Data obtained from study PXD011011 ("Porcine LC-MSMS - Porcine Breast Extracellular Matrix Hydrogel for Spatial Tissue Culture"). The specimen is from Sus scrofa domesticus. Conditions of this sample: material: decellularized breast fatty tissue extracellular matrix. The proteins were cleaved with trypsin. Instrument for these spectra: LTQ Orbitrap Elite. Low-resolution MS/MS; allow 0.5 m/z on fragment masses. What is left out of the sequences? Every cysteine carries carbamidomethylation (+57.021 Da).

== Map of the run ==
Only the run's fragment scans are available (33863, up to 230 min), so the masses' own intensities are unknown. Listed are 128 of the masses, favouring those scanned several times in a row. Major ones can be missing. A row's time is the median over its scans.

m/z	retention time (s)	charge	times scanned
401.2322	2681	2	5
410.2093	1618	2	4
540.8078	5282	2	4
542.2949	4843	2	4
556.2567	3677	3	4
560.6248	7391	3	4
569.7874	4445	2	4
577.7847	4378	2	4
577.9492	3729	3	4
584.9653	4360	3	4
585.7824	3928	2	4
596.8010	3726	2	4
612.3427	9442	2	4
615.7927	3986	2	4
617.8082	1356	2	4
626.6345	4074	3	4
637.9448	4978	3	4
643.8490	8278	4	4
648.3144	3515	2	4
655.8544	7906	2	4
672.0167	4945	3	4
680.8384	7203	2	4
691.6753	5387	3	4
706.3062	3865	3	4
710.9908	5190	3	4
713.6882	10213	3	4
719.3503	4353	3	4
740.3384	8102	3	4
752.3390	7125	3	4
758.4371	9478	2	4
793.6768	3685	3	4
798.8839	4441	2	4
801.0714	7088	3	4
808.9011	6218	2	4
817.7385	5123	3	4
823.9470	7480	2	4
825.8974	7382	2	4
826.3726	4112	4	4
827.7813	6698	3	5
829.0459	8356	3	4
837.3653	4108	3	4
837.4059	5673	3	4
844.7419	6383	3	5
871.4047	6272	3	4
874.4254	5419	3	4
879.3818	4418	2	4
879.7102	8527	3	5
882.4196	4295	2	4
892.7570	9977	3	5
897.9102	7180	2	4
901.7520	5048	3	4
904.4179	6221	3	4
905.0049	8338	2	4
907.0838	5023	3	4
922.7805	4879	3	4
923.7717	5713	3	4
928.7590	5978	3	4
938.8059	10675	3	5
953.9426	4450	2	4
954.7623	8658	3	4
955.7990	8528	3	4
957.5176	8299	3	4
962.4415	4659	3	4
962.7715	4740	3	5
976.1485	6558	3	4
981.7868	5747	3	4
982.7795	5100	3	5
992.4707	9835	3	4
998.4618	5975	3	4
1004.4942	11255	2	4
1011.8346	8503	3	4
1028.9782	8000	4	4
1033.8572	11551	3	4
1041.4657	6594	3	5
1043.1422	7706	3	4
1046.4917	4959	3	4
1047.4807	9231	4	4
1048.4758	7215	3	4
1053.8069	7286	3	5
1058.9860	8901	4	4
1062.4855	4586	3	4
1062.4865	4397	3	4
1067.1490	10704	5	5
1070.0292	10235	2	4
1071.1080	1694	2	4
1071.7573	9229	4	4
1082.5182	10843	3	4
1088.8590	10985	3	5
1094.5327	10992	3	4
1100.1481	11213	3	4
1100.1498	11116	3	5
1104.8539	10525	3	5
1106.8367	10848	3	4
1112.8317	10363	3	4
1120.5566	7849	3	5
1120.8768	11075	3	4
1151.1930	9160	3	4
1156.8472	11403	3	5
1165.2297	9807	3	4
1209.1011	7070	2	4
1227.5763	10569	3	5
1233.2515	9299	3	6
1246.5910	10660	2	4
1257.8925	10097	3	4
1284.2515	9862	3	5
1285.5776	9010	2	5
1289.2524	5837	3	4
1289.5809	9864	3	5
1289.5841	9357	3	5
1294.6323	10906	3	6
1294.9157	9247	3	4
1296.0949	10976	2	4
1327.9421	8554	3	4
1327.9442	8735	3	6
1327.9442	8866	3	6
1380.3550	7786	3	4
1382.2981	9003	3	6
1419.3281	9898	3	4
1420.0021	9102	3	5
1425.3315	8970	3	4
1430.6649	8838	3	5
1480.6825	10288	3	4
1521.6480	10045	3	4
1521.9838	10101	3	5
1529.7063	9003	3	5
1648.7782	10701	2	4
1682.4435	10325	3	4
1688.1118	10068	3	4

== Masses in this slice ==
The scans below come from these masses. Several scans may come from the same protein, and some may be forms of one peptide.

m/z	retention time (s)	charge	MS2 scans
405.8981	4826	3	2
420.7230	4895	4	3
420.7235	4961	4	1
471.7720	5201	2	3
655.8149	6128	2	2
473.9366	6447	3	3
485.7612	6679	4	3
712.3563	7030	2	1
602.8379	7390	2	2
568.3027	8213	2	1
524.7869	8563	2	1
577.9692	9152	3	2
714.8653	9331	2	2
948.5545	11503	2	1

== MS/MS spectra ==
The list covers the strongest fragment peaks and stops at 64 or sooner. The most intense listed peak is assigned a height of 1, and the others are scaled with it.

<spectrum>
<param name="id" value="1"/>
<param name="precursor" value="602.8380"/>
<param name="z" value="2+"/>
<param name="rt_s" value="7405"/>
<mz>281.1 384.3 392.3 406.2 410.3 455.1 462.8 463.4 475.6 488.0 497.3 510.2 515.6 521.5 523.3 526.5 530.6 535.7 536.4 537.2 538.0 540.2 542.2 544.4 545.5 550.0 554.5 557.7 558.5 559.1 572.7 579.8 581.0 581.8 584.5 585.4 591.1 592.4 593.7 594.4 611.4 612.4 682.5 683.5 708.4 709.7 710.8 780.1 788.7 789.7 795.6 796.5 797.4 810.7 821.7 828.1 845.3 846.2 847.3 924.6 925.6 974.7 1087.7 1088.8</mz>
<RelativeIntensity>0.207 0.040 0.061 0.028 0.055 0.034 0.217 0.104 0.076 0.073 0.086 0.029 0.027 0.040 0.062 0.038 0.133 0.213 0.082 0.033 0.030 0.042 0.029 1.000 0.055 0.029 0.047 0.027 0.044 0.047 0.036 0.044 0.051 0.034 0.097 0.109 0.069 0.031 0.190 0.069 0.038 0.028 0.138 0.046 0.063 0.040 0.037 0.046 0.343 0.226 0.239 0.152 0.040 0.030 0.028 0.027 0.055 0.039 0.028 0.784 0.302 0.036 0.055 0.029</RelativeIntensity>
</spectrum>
Fragment annotation:
m/z 281.1: y2
m/z 410.3: y3
m/z 523.3: y4
m/z 708.4: y7
m/z 384.3: b3
m/z 497.3: b4
m/z 554.5: b5
m/z 611.4: b6
m/z 682.5: b7
m/z 795.6: b8
m/z 924.6: b9
m/z 462.8: b9(2+)
m/z 1087.7: b10
m/z 544.4: b10(2+)
m/z 392.3: y3-H2O
m/z 536.4: b5-H2O
m/z 593.7: precursor-H2O(2+)
m/z 683.5: b7 iso1
m/z 796.5: b8 iso1
m/z 925.6: b9 iso1
m/z 1088.8: b10 iso1
Candidate: RINIGGALEYV
ID confidence: 99%
Alternatives: none found
Source protein: Collagen alpha-3(VI) chain (COL6A3, A0A8D1N6W3)

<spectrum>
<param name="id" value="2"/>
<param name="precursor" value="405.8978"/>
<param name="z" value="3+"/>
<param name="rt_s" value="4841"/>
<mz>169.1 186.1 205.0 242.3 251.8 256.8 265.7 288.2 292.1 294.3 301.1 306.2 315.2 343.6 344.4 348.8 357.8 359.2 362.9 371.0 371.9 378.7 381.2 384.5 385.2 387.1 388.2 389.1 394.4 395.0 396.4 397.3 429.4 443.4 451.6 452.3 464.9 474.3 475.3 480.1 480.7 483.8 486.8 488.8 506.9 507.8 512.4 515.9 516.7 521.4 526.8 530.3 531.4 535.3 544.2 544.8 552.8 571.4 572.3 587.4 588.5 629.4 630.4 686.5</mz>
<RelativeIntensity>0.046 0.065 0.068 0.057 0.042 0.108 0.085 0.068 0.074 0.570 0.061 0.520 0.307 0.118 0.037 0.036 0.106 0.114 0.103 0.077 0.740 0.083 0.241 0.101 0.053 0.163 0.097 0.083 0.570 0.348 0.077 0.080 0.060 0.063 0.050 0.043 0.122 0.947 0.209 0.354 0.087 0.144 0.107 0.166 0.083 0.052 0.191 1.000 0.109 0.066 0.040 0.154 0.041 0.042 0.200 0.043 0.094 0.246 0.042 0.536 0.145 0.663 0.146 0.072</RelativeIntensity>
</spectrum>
Fragment annotation:
m/z 288.2: y2
m/z 359.2: y3
m/z 474.3: y4
m/z 587.4: y5
m/z 294.3: y5(2+)
m/z 686.5: y6
m/z 387.1: y7(2+)
m/z 486.8: y9(2+)
m/z 443.4: b4
m/z 265.7: b5(2+)
m/z 629.4: b6
m/z 315.2: b6(2+)
m/z 371.9: b7(2+)
m/z 429.4: b8(2+)
m/z 464.9: b9(2+)
m/z 256.8: b5-H2O(2+)
m/z 306.2: b6-H2O(2+)
m/z 362.9: b7-H2O(2+)
m/z 512.4: b10-H2O(2+) or b5-H2O
m/z 530.3: b5 or y10(2+)
m/z 475.3: y4 iso1
m/z 588.5: y5 iso1
m/z 630.4: b6 iso1
Candidate: RSQASVLDAIR
ID confidence: 99%
Alternatives: none found
Source protein: Collagen alpha-3(VI) chain (COL6A3, A0A8D1N6W3)

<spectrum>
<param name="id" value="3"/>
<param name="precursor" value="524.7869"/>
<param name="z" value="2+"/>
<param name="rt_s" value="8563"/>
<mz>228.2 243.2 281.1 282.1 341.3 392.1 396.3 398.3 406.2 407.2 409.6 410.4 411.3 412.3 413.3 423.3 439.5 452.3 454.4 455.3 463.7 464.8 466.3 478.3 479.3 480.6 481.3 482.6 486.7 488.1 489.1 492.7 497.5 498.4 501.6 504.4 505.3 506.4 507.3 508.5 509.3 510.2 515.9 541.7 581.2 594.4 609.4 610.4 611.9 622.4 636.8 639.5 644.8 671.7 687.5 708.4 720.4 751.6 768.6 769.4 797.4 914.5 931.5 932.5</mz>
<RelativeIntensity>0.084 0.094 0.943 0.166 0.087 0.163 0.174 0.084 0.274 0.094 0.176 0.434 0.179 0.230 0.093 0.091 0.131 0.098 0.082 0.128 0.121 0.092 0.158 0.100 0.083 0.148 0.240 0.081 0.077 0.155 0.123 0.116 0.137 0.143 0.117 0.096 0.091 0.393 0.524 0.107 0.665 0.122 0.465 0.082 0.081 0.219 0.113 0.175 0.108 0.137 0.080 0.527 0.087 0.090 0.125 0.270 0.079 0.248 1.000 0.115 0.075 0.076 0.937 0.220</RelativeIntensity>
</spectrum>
Against scan 1, the neutral mass is about 156.10 Da lighter. The peaks in common include that scan's y2, y3 and y7. Moved by the same mass: scan 1's b3 to 228.2 (b2 here), b4 to 341.3 (b3 here), b5 to 398.3 (b4 here), b6 to 455.3 (b5 here), b8 to 639.5 (b7 here).
Fragment annotation:
m/z 281.1: y2
m/z 410.4: y3
m/z 594.4: y5
m/z 708.4: y7
m/z 228.2: b2
m/z 341.3: b3
m/z 398.3: b4
m/z 455.3: b5
m/z 639.5: b7
m/z 768.6: b8
m/z 931.5: b9
m/z 509.3: b6-NH3
m/z 622.4: b7-NH3
m/z 914.5: b9-NH3
m/z 515.9: precursor-H2O(2+)
m/z 510.2: b6-NH3 iso1
m/z 769.4: b8 iso1
m/z 932.5: b9 iso1
Candidate: INIGGALEYV
ID confidence: 99%
Alternatives: none found
Source protein: Collagen alpha-3(VI) chain (COL6A3, A0A8D1N6W3)

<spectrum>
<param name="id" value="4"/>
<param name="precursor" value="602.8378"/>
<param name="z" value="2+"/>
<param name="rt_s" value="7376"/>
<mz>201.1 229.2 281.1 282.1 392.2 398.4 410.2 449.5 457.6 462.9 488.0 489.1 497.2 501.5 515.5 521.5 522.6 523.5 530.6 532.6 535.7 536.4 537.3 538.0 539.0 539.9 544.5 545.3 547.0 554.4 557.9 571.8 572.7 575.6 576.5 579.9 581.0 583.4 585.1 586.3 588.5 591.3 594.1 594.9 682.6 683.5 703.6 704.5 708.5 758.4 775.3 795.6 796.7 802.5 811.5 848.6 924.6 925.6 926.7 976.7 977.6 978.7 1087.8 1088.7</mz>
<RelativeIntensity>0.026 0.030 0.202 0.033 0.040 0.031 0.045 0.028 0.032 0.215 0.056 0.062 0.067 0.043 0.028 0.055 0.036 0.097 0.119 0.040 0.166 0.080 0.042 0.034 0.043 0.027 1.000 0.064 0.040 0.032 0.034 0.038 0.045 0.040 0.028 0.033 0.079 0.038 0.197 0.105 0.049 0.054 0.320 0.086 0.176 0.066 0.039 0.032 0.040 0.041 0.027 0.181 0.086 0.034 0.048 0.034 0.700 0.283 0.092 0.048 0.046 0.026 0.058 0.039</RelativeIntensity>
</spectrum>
Same precursor as scan 1 and at about the same time. Shared peaks include scan 1's b9, b9(2+), b10, b10(2+), y2, y3, y4 and y7.
Fragment annotation:
m/z 281.1: y2
m/z 410.2: y3
m/z 523.5: y4
m/z 708.5: y7
m/z 554.4: b5
m/z 682.6: b7
m/z 795.6: b8
m/z 924.6: b9
m/z 462.9: b9(2+)
m/z 1087.8: b10
m/z 544.5: b10(2+)
m/z 392.2: y3-H2O
m/z 536.4: b5-H2O
m/z 594.1: precursor-H2O(2+)
m/z 683.5: b7 iso1
m/z 796.7: b8 iso1
m/z 925.6: b9 iso1
m/z 1088.7: b10 iso1
Candidate: RINIGGALEYV
ID confidence: 99%
Alternatives: none found
Source protein: Collagen alpha-3(VI) chain (COL6A3, A0A8D1N6W3)

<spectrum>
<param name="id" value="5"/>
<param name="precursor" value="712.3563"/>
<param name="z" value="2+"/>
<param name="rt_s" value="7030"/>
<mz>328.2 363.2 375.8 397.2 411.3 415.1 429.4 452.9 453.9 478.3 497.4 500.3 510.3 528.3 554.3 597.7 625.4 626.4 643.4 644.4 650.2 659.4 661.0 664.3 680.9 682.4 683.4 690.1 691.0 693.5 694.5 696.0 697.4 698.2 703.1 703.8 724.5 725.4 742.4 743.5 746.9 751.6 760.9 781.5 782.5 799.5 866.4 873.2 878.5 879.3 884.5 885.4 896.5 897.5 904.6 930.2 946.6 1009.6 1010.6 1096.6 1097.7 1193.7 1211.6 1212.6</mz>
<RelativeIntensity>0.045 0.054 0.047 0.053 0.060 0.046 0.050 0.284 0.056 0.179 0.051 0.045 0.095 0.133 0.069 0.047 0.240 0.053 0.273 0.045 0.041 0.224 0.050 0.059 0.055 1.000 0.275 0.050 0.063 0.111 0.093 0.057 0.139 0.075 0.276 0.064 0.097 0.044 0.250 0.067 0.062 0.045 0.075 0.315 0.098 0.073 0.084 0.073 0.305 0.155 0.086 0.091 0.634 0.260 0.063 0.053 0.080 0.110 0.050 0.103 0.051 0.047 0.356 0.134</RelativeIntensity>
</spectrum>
Fragment annotation:
m/z 363.2: y3
m/z 478.3: y4
m/z 625.4: y5
m/z 682.4: y6
m/z 781.5: y7
m/z 896.5: y8
m/z 1009.6: y9
m/z 1096.6: y10
m/z 1211.6: y11
m/z 328.2: b3
m/z 528.3: b5
m/z 643.4: b6
m/z 742.4: b7
m/z 799.5: b8
m/z 946.6: b9
m/z 664.3: y6-H2O
m/z 397.2: b4-H2O
m/z 510.3: b5-H2O
m/z 724.5: b7-H2O
m/z 626.4: y5 iso1
m/z 644.4: b6 iso1
m/z 683.4: y6 iso1
m/z 725.4: b7-H2O iso1
m/z 743.5: b7 iso1
m/z 782.5: y7 iso1
m/z 897.5: y8 iso1
m/z 1010.6: y9 iso1
m/z 1097.7: y10 iso1
m/z 1212.6: y11 iso1
Candidate: LVDSLDVGFDTSR
ID confidence: 99%
Alternatives: none found
Source protein: Collagen alpha-3(VI) chain (COL6A3, A0A8D1N6W3)

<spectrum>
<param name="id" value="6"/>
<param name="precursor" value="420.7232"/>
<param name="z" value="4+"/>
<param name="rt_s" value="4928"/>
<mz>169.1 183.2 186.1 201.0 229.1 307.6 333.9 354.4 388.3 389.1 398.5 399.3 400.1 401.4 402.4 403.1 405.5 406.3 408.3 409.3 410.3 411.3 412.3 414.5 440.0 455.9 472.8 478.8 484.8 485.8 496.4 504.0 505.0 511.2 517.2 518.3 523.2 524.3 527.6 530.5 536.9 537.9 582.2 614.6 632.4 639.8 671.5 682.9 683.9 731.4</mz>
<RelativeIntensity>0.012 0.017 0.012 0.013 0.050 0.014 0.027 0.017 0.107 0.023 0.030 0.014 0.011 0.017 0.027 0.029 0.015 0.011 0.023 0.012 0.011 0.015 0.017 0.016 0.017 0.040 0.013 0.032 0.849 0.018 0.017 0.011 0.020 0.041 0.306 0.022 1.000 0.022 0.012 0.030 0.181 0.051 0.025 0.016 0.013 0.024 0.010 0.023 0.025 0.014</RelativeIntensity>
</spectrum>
Fragment annotation:
m/z 333.9: y6(2+)
m/z 582.2: y11(2+)
m/z 388.3: y11(3+)
m/z 682.9: y13(2+)
m/z 484.8: y14(3+)
m/z 523.2: y15(3+)
m/z 229.1: b2
m/z 403.1: b4
m/z 517.2: y15-H2O(3+)
Candidate: IDSSDGVKPDGIAHIR
ID confidence: 99%
Alternatives: none found
Source protein: Collagen alpha-3(VI) chain (COL6A3, A0A8D1N6W3)

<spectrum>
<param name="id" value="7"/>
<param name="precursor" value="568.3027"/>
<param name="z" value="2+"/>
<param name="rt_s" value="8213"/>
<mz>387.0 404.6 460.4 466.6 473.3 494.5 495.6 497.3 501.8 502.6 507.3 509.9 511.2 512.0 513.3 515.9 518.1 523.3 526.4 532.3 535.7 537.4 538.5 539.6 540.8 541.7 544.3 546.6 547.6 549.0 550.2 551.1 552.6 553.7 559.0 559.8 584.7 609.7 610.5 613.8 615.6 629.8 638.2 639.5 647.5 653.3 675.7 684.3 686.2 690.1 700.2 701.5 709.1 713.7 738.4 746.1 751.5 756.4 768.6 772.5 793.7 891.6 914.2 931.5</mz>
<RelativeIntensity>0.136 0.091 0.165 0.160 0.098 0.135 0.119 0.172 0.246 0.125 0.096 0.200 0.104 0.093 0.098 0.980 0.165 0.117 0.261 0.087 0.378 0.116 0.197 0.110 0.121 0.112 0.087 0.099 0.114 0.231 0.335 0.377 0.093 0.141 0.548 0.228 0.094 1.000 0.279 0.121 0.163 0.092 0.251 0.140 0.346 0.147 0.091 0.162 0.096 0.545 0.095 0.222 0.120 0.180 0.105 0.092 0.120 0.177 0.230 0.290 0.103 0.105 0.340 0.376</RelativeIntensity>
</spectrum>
Relative to scan 3, the neutral mass is about 87.03 Da heavier. The peaks in common include that scan's b7, b8 and b9. Shifted by that mass: that scan's y3 to 497.3 (y4 here).
Fragment annotation:
m/z 497.3: y4
m/z 738.4: y7
m/z 526.4: b6
m/z 639.5: b7
m/z 768.6: b8
m/z 931.5: b9
m/z 751.5: b8-NH3
m/z 559.0: precursor-H2O(2+)
Candidate: INIGGALEYVS
ID confidence: 98%
Alternatives: none found
Source protein: Collagen alpha-3(VI) chain (COL6A3, A0A8D1N6W3)

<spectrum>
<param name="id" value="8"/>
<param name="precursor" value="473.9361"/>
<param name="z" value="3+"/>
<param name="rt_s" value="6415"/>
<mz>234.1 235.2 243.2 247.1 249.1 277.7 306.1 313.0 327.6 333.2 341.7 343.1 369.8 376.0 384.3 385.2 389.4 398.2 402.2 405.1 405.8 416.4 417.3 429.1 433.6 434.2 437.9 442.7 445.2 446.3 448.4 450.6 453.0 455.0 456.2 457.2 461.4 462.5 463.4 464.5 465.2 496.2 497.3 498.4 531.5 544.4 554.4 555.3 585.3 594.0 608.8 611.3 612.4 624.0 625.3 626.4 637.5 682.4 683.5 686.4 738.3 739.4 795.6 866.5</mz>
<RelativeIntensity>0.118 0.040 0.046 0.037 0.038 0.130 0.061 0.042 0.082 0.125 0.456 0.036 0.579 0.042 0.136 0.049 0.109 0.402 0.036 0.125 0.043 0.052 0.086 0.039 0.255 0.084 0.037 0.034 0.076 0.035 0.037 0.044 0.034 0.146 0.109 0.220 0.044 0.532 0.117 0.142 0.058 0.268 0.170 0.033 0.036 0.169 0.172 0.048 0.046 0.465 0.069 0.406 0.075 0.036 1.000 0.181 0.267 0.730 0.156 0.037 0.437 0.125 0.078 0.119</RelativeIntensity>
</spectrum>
Against scan 1, the neutral mass is about 215.13 Da heavier. Recurring here: that scan's b3, b5, b6, b7, b8 and b10(2+). Shifted by that mass: scan 1's y2 to 496.2 (y4 here), y3 to 625.3 (y5 here), y4 to 738.3 (y6 here).
Fragment annotation:
m/z 234.1: y2
m/z 333.2: y3
m/z 496.2: y4
m/z 625.3: y5
m/z 738.3: y6
m/z 369.8: y6(2+)
m/z 405.1: y7(2+)
m/z 866.5: y8
m/z 433.6: y8(2+)
m/z 462.5: y9(2+)
m/z 384.3: b3
m/z 554.4: b5
m/z 277.7: b5(2+)
m/z 611.3: b6
m/z 682.4: b7
m/z 341.7: b7(2+)
m/z 795.6: b8
m/z 398.2: b8(2+)
m/z 544.4: b10(2+)
m/z 594.0: b11(2+)
m/z 637.5: b12(2+)
m/z 389.4: b8-H2O(2+)
m/z 385.2: b3 iso1
m/z 555.3: b5 iso1
m/z 612.4: b6 iso1
m/z 626.4: y5 iso1
m/z 683.5: b7 iso1
m/z 739.4: y6 iso1
Candidate: RINIGGALEYVSK
ID confidence: 99%
Alternatives: none found
Source protein: Collagen alpha-3(VI) chain (COL6A3, A0A8D1N6W3)

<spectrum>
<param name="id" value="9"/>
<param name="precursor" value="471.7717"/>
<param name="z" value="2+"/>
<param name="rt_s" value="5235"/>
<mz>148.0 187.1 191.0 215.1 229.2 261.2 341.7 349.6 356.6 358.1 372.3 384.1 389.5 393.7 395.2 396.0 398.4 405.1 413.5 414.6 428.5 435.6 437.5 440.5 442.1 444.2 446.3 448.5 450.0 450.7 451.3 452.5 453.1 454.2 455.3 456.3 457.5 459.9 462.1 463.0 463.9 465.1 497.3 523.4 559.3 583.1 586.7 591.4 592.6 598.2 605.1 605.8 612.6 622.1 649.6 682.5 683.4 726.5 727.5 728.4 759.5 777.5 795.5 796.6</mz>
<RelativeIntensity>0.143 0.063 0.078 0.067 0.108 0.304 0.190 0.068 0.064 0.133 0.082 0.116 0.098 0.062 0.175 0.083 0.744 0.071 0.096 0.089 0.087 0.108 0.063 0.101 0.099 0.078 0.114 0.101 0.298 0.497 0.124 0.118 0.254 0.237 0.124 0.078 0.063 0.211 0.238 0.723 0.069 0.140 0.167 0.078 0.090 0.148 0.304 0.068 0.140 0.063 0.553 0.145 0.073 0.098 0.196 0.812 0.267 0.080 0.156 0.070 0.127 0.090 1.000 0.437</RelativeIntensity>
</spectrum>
Relative to scan 4, the neutral mass is about 262.13 Da lighter. Shared peaks include that scan's b7 and b8. Moved by the same mass: that scan's y3 to 148.0 (y1 here), y4 to 261.2 (y2 here), y7 to 446.3 (y5 here).
Fragment annotation:
m/z 148.0: y1
m/z 261.2: y2
m/z 446.3: y5
m/z 559.3: y6
m/z 497.3: b4
m/z 682.5: b7
m/z 795.5: b8
m/z 398.4: b8(2+)
m/z 777.5: b8-H2O
m/z 463.0: precursor-H2O(2+)
m/z 683.4: b7 iso1
m/z 796.6: b8 iso1
Candidate: RINIGGALE
ID confidence: 98%
Alternatives: none found
Source protein: Collagen alpha-3(VI) chain (COL6A3, A0A8D1N6W3)

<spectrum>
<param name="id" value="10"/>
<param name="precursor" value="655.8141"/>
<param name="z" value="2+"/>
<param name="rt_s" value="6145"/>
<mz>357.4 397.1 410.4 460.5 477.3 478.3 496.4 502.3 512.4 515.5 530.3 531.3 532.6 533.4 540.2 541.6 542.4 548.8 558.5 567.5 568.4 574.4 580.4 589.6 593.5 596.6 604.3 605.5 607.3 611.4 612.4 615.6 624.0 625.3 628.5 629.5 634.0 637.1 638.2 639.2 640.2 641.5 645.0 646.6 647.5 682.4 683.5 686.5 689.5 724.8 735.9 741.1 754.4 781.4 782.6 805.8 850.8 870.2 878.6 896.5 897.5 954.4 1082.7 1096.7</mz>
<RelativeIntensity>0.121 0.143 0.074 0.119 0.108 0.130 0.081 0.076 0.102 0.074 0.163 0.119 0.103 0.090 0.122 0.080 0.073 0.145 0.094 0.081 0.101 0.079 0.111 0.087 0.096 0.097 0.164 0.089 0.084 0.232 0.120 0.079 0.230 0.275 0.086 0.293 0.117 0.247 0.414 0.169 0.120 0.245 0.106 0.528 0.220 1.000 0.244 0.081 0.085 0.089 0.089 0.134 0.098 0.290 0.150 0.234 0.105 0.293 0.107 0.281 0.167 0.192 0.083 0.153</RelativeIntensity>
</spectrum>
Against scan 5, this peptide measures about 113.08 Da lighter. The peaks in common include scan 5's y4, y5, y6, y7, y8 and y10. Moved by the same mass: that scan's b6 to 530.3 (b5 here), b7 to 629.5 (b6 here), b8 to 686.5 (b7 here).
Fragment annotation:
m/z 478.3: y4
m/z 625.3: y5
m/z 682.4: y6
m/z 781.4: y7
m/z 896.5: y8
m/z 1096.7: y10
m/z 548.8: y10(2+)
m/z 530.3: b5
m/z 629.5: b6
m/z 686.5: b7
m/z 512.4: b5-H2O
m/z 611.4: b6-H2O
m/z 502.3: a5
m/z 646.6: precursor-H2O(2+)
m/z 612.4: b6-H2O iso1
m/z 683.5: y6 iso1
m/z 782.6: y7 iso1
m/z 897.5: y8 iso1
Candidate: VDSLDVGFDTSR
ID confidence: 99%
Alternatives: none found
Source protein: Collagen alpha-3(VI) chain (COL6A3, A0A8D1N6W3)

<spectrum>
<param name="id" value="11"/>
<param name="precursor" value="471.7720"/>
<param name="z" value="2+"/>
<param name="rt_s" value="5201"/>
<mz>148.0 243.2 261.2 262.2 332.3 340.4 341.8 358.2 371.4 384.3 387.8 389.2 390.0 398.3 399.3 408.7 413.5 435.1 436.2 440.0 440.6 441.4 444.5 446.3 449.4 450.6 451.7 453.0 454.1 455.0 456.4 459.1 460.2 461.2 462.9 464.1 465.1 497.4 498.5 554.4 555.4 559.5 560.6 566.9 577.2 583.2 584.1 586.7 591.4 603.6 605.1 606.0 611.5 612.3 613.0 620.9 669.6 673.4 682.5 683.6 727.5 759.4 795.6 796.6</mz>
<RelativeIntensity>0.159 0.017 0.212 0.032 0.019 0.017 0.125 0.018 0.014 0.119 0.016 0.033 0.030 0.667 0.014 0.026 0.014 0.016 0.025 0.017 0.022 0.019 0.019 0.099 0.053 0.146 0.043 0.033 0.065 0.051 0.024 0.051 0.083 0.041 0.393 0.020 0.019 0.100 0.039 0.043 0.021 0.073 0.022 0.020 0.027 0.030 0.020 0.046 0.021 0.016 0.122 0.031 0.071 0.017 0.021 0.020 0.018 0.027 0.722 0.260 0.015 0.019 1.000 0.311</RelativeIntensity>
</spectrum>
The same precursor as scan 9. The peaks in common include scan 9's b4, b7, b8, b8(2+), y1, y2 and y5.
Fragment annotation:
m/z 148.0: y1
m/z 261.2: y2
m/z 332.3: y3
m/z 446.3: y5
m/z 673.4: y7
m/z 384.3: b3
m/z 497.4: b4
m/z 554.4: b5
m/z 611.5: b6
m/z 682.5: b7
m/z 341.8: b7(2+)
m/z 795.6: b8
m/z 398.3: b8(2+)
m/z 462.9: precursor-H2O(2+)
m/z 498.5: b4 iso1
m/z 555.4: b5 iso1
m/z 612.3: b6 iso1
m/z 683.6: b7 iso1
m/z 796.6: b8 iso1
Candidate: RINIGGALE
ID confidence: 99%
Alternatives: none found
Source protein: Collagen alpha-3(VI) chain (COL6A3, A0A8D1N6W3)

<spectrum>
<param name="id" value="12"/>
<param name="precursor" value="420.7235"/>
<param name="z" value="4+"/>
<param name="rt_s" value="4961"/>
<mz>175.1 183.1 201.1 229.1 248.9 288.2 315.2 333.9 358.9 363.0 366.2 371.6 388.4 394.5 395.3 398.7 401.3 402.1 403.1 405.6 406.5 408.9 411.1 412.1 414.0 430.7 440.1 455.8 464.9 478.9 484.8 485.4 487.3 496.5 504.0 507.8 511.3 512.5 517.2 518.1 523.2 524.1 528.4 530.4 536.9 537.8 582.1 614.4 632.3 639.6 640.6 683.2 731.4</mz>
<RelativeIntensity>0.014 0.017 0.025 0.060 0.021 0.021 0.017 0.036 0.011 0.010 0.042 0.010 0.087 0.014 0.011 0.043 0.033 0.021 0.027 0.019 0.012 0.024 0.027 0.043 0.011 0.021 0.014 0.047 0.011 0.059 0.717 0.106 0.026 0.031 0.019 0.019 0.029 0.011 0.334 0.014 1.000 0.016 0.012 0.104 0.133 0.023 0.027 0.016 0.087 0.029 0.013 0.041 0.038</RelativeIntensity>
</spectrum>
The same precursor as scan 6. Recurring here: that scan's b2, b4, y11(2+), y11(3+), y13(2+), y14(3+) and y15(3+).
Fragment annotation:
m/z 496.5: y4
m/z 582.1: y11(2+)
m/z 388.4: y11(3+)
m/z 639.6: y12(2+)
m/z 683.2: y13(2+)
m/z 484.8: y14(3+)
m/z 523.2: y15(3+)
m/z 229.1: b2
m/z 403.1: b4
m/z 517.2: y15-H2O(3+)
m/z 201.1: a2
Candidate: IDSSDGVKPDGIAHIR
ID confidence: 99%
Alternatives: none found
Source protein: Collagen alpha-3(VI) chain (COL6A3, A0A8D1N6W3)

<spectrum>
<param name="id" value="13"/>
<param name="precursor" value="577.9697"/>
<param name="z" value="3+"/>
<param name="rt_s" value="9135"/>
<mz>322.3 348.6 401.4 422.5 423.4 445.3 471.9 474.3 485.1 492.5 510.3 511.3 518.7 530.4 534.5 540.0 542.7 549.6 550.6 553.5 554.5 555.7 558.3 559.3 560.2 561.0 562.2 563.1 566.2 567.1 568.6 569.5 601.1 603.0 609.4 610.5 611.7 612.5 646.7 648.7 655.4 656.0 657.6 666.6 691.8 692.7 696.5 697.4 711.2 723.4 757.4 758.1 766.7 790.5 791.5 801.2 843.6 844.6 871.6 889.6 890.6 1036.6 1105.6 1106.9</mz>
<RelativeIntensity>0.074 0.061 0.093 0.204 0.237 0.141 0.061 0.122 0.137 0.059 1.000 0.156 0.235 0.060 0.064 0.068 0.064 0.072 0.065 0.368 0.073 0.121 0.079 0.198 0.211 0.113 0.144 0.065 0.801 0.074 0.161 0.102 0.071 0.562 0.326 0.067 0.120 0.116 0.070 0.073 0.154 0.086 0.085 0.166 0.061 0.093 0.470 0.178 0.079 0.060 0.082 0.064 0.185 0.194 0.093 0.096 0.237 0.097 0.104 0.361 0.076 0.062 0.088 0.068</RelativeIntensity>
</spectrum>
Fragment annotation:
m/z 322.3: y2
m/z 423.4: y3
m/z 510.3: y4
m/z 609.4: y5
m/z 696.5: y6
m/z 843.6: y7
m/z 422.5: y7(2+)
m/z 471.9: y8(2+)
m/z 1105.6: y9
m/z 553.5: y9(2+)
m/z 666.6: y11(2+)
m/z 766.7: y13(2+)
m/z 401.4: b4
m/z 790.5: b7
m/z 889.6: b8
m/z 445.3: b8(2+)
m/z 1036.6: b9
m/z 518.7: b9(2+)
m/z 655.4: b12(2+)
m/z 657.6: y11-H2O(2+)
m/z 871.6: b8-H2O
m/z 603.0: b11-H2O(2+)
m/z 511.3: y4 iso1
m/z 610.5: y5 iso1
m/z 697.4: y6 iso1
m/z 791.5: b7 iso1
m/z 844.6: y7 iso1
m/z 890.6: b8 iso1
Candidate: ISLSPEYVFSVSTFR
ID confidence: 99%
Alternatives: none found
Source protein: Collagen alpha-3(VI) chain (COL6A3, A0A8D1N6W3)

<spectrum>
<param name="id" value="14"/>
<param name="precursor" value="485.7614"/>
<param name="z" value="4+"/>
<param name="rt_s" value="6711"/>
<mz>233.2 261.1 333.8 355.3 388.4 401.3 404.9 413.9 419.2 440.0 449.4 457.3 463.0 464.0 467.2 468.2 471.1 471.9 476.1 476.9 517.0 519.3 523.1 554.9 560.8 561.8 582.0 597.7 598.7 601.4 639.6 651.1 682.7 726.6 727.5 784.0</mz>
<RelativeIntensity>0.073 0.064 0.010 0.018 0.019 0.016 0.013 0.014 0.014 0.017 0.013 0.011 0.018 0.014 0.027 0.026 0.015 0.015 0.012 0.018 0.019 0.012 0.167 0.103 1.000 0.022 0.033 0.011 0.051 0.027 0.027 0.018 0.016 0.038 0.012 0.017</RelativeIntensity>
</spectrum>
Fragment annotation:
m/z 582.0: y11(2+)
m/z 639.6: y12(2+)
m/z 726.6: y14(2+)
m/z 560.8: y16(3+)
m/z 261.1: b2
m/z 554.9: y16-H2O(3+)
m/z 233.2: a2
m/z 523.1: y15(3+) or b10-H2O(2+)
Candidate: FLIDSSDGVKPDGIAHIR
ID confidence: 99%
Alternatives: none found
Source protein: Collagen alpha-3(VI) chain (COL6A3, A0A8D1N6W3)

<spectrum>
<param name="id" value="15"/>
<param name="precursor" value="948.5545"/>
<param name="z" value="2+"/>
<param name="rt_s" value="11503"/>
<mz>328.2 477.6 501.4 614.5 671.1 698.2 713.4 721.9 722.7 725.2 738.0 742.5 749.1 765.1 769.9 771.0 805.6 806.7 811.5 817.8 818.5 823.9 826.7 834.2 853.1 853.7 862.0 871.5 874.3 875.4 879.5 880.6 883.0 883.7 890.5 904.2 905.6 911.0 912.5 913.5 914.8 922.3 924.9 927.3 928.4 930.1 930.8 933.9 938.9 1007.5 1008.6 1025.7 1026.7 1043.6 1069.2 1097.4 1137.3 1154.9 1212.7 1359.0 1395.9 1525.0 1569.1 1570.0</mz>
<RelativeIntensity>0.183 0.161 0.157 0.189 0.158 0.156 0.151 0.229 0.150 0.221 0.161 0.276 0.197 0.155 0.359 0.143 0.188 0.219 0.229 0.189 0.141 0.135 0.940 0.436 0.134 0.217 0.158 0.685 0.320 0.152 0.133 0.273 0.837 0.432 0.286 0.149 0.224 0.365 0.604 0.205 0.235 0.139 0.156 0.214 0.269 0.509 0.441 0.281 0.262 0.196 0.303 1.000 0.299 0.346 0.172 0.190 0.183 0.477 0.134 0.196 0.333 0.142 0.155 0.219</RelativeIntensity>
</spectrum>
Fragment annotation:
m/z 501.4: y4
m/z 614.5: y5
m/z 742.5: y6
m/z 871.5: y7
m/z 1043.6: y9
m/z 328.2: b3
m/z 853.7: b8
m/z 1025.7: b10
m/z 1395.9: b13
m/z 1026.7: b10 iso1
Candidate: LLTPITTLTAEQIQQLL
ID confidence: 90%
Alternatives: none found
Source protein: Collagen alpha-3(VI) chain (COL6A3, A0A8D1N6W3)

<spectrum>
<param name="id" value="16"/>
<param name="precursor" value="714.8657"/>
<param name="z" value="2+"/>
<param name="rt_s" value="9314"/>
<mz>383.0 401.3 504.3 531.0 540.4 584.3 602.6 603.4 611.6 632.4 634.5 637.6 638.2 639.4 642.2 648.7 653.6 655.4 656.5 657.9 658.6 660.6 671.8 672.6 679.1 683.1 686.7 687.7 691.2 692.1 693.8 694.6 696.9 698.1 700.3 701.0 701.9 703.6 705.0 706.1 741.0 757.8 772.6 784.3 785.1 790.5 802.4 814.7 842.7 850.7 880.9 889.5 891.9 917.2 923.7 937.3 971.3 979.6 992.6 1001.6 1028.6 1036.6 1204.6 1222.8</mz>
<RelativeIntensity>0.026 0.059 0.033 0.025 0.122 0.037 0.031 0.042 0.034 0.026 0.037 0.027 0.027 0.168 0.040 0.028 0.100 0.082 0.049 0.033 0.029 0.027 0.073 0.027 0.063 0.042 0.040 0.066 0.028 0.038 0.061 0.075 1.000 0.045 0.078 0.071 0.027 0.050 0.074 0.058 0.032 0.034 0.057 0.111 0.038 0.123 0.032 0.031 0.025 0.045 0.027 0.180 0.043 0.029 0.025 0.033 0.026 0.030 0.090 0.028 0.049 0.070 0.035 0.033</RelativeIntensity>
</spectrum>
Relative to scan 13, the neutral mass is about 303.17 Da lighter. Recurring here: that scan's b4, b7, b8 and b9. Shifted by that mass: scan 13's y7 to 540.4 (y5 here), y9 to 802.4 (y7 here).
Fragment annotation:
m/z 540.4: y5
m/z 639.4: y6
m/z 802.4: y7
m/z 1028.6: y9
m/z 401.3: b4
m/z 790.5: b7
m/z 889.5: b8
m/z 1036.6: b9
m/z 1222.8: b11
Candidate: ISLSPEYVFSVST
ID confidence: 99%
Alternatives: none found
Source protein: Collagen alpha-3(VI) chain (COL6A3, A0A8D1N6W3)

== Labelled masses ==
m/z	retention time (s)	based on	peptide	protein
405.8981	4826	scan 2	RSQASVLDAIR	COL6A3
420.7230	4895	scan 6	IDSSDGVKPDGIAHIR	COL6A3
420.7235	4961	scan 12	IDSSDGVKPDGIAHIR	COL6A3
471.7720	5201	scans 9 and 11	RINIGGALE	COL6A3
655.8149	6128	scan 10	VDSLDVGFDTSR	COL6A3
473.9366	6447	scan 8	RINIGGALEYVSK	COL6A3
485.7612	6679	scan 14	FLIDSSDGVKPDGIAHIR	COL6A3
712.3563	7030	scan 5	LVDSLDVGFDTSR	COL6A3
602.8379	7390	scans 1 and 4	RINIGGALEYV	COL6A3
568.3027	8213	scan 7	INIGGALEYVS	COL6A3
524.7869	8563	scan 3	INIGGALEYV	COL6A3
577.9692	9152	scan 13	ISLSPEYVFSVSTFR	COL6A3
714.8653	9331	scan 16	ISLSPEYVFSVST	COL6A3
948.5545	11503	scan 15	LLTPITTLTAEQIQQLL	COL6A3

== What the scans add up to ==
- Scans 1, 2, 3, 4, 5, 6, 7, 8, 9, 10, 11, 12, 13, 14, 15 and 16: 13 peptides of Collagen alpha-3(VI) chain (COL6A3, A0A8D1N6W3). These scans cover residues 1051-1063, 1102-1114, 1174-1188, 1197-1213, 1232-1249 and 1287-1297 of its 2917 residues.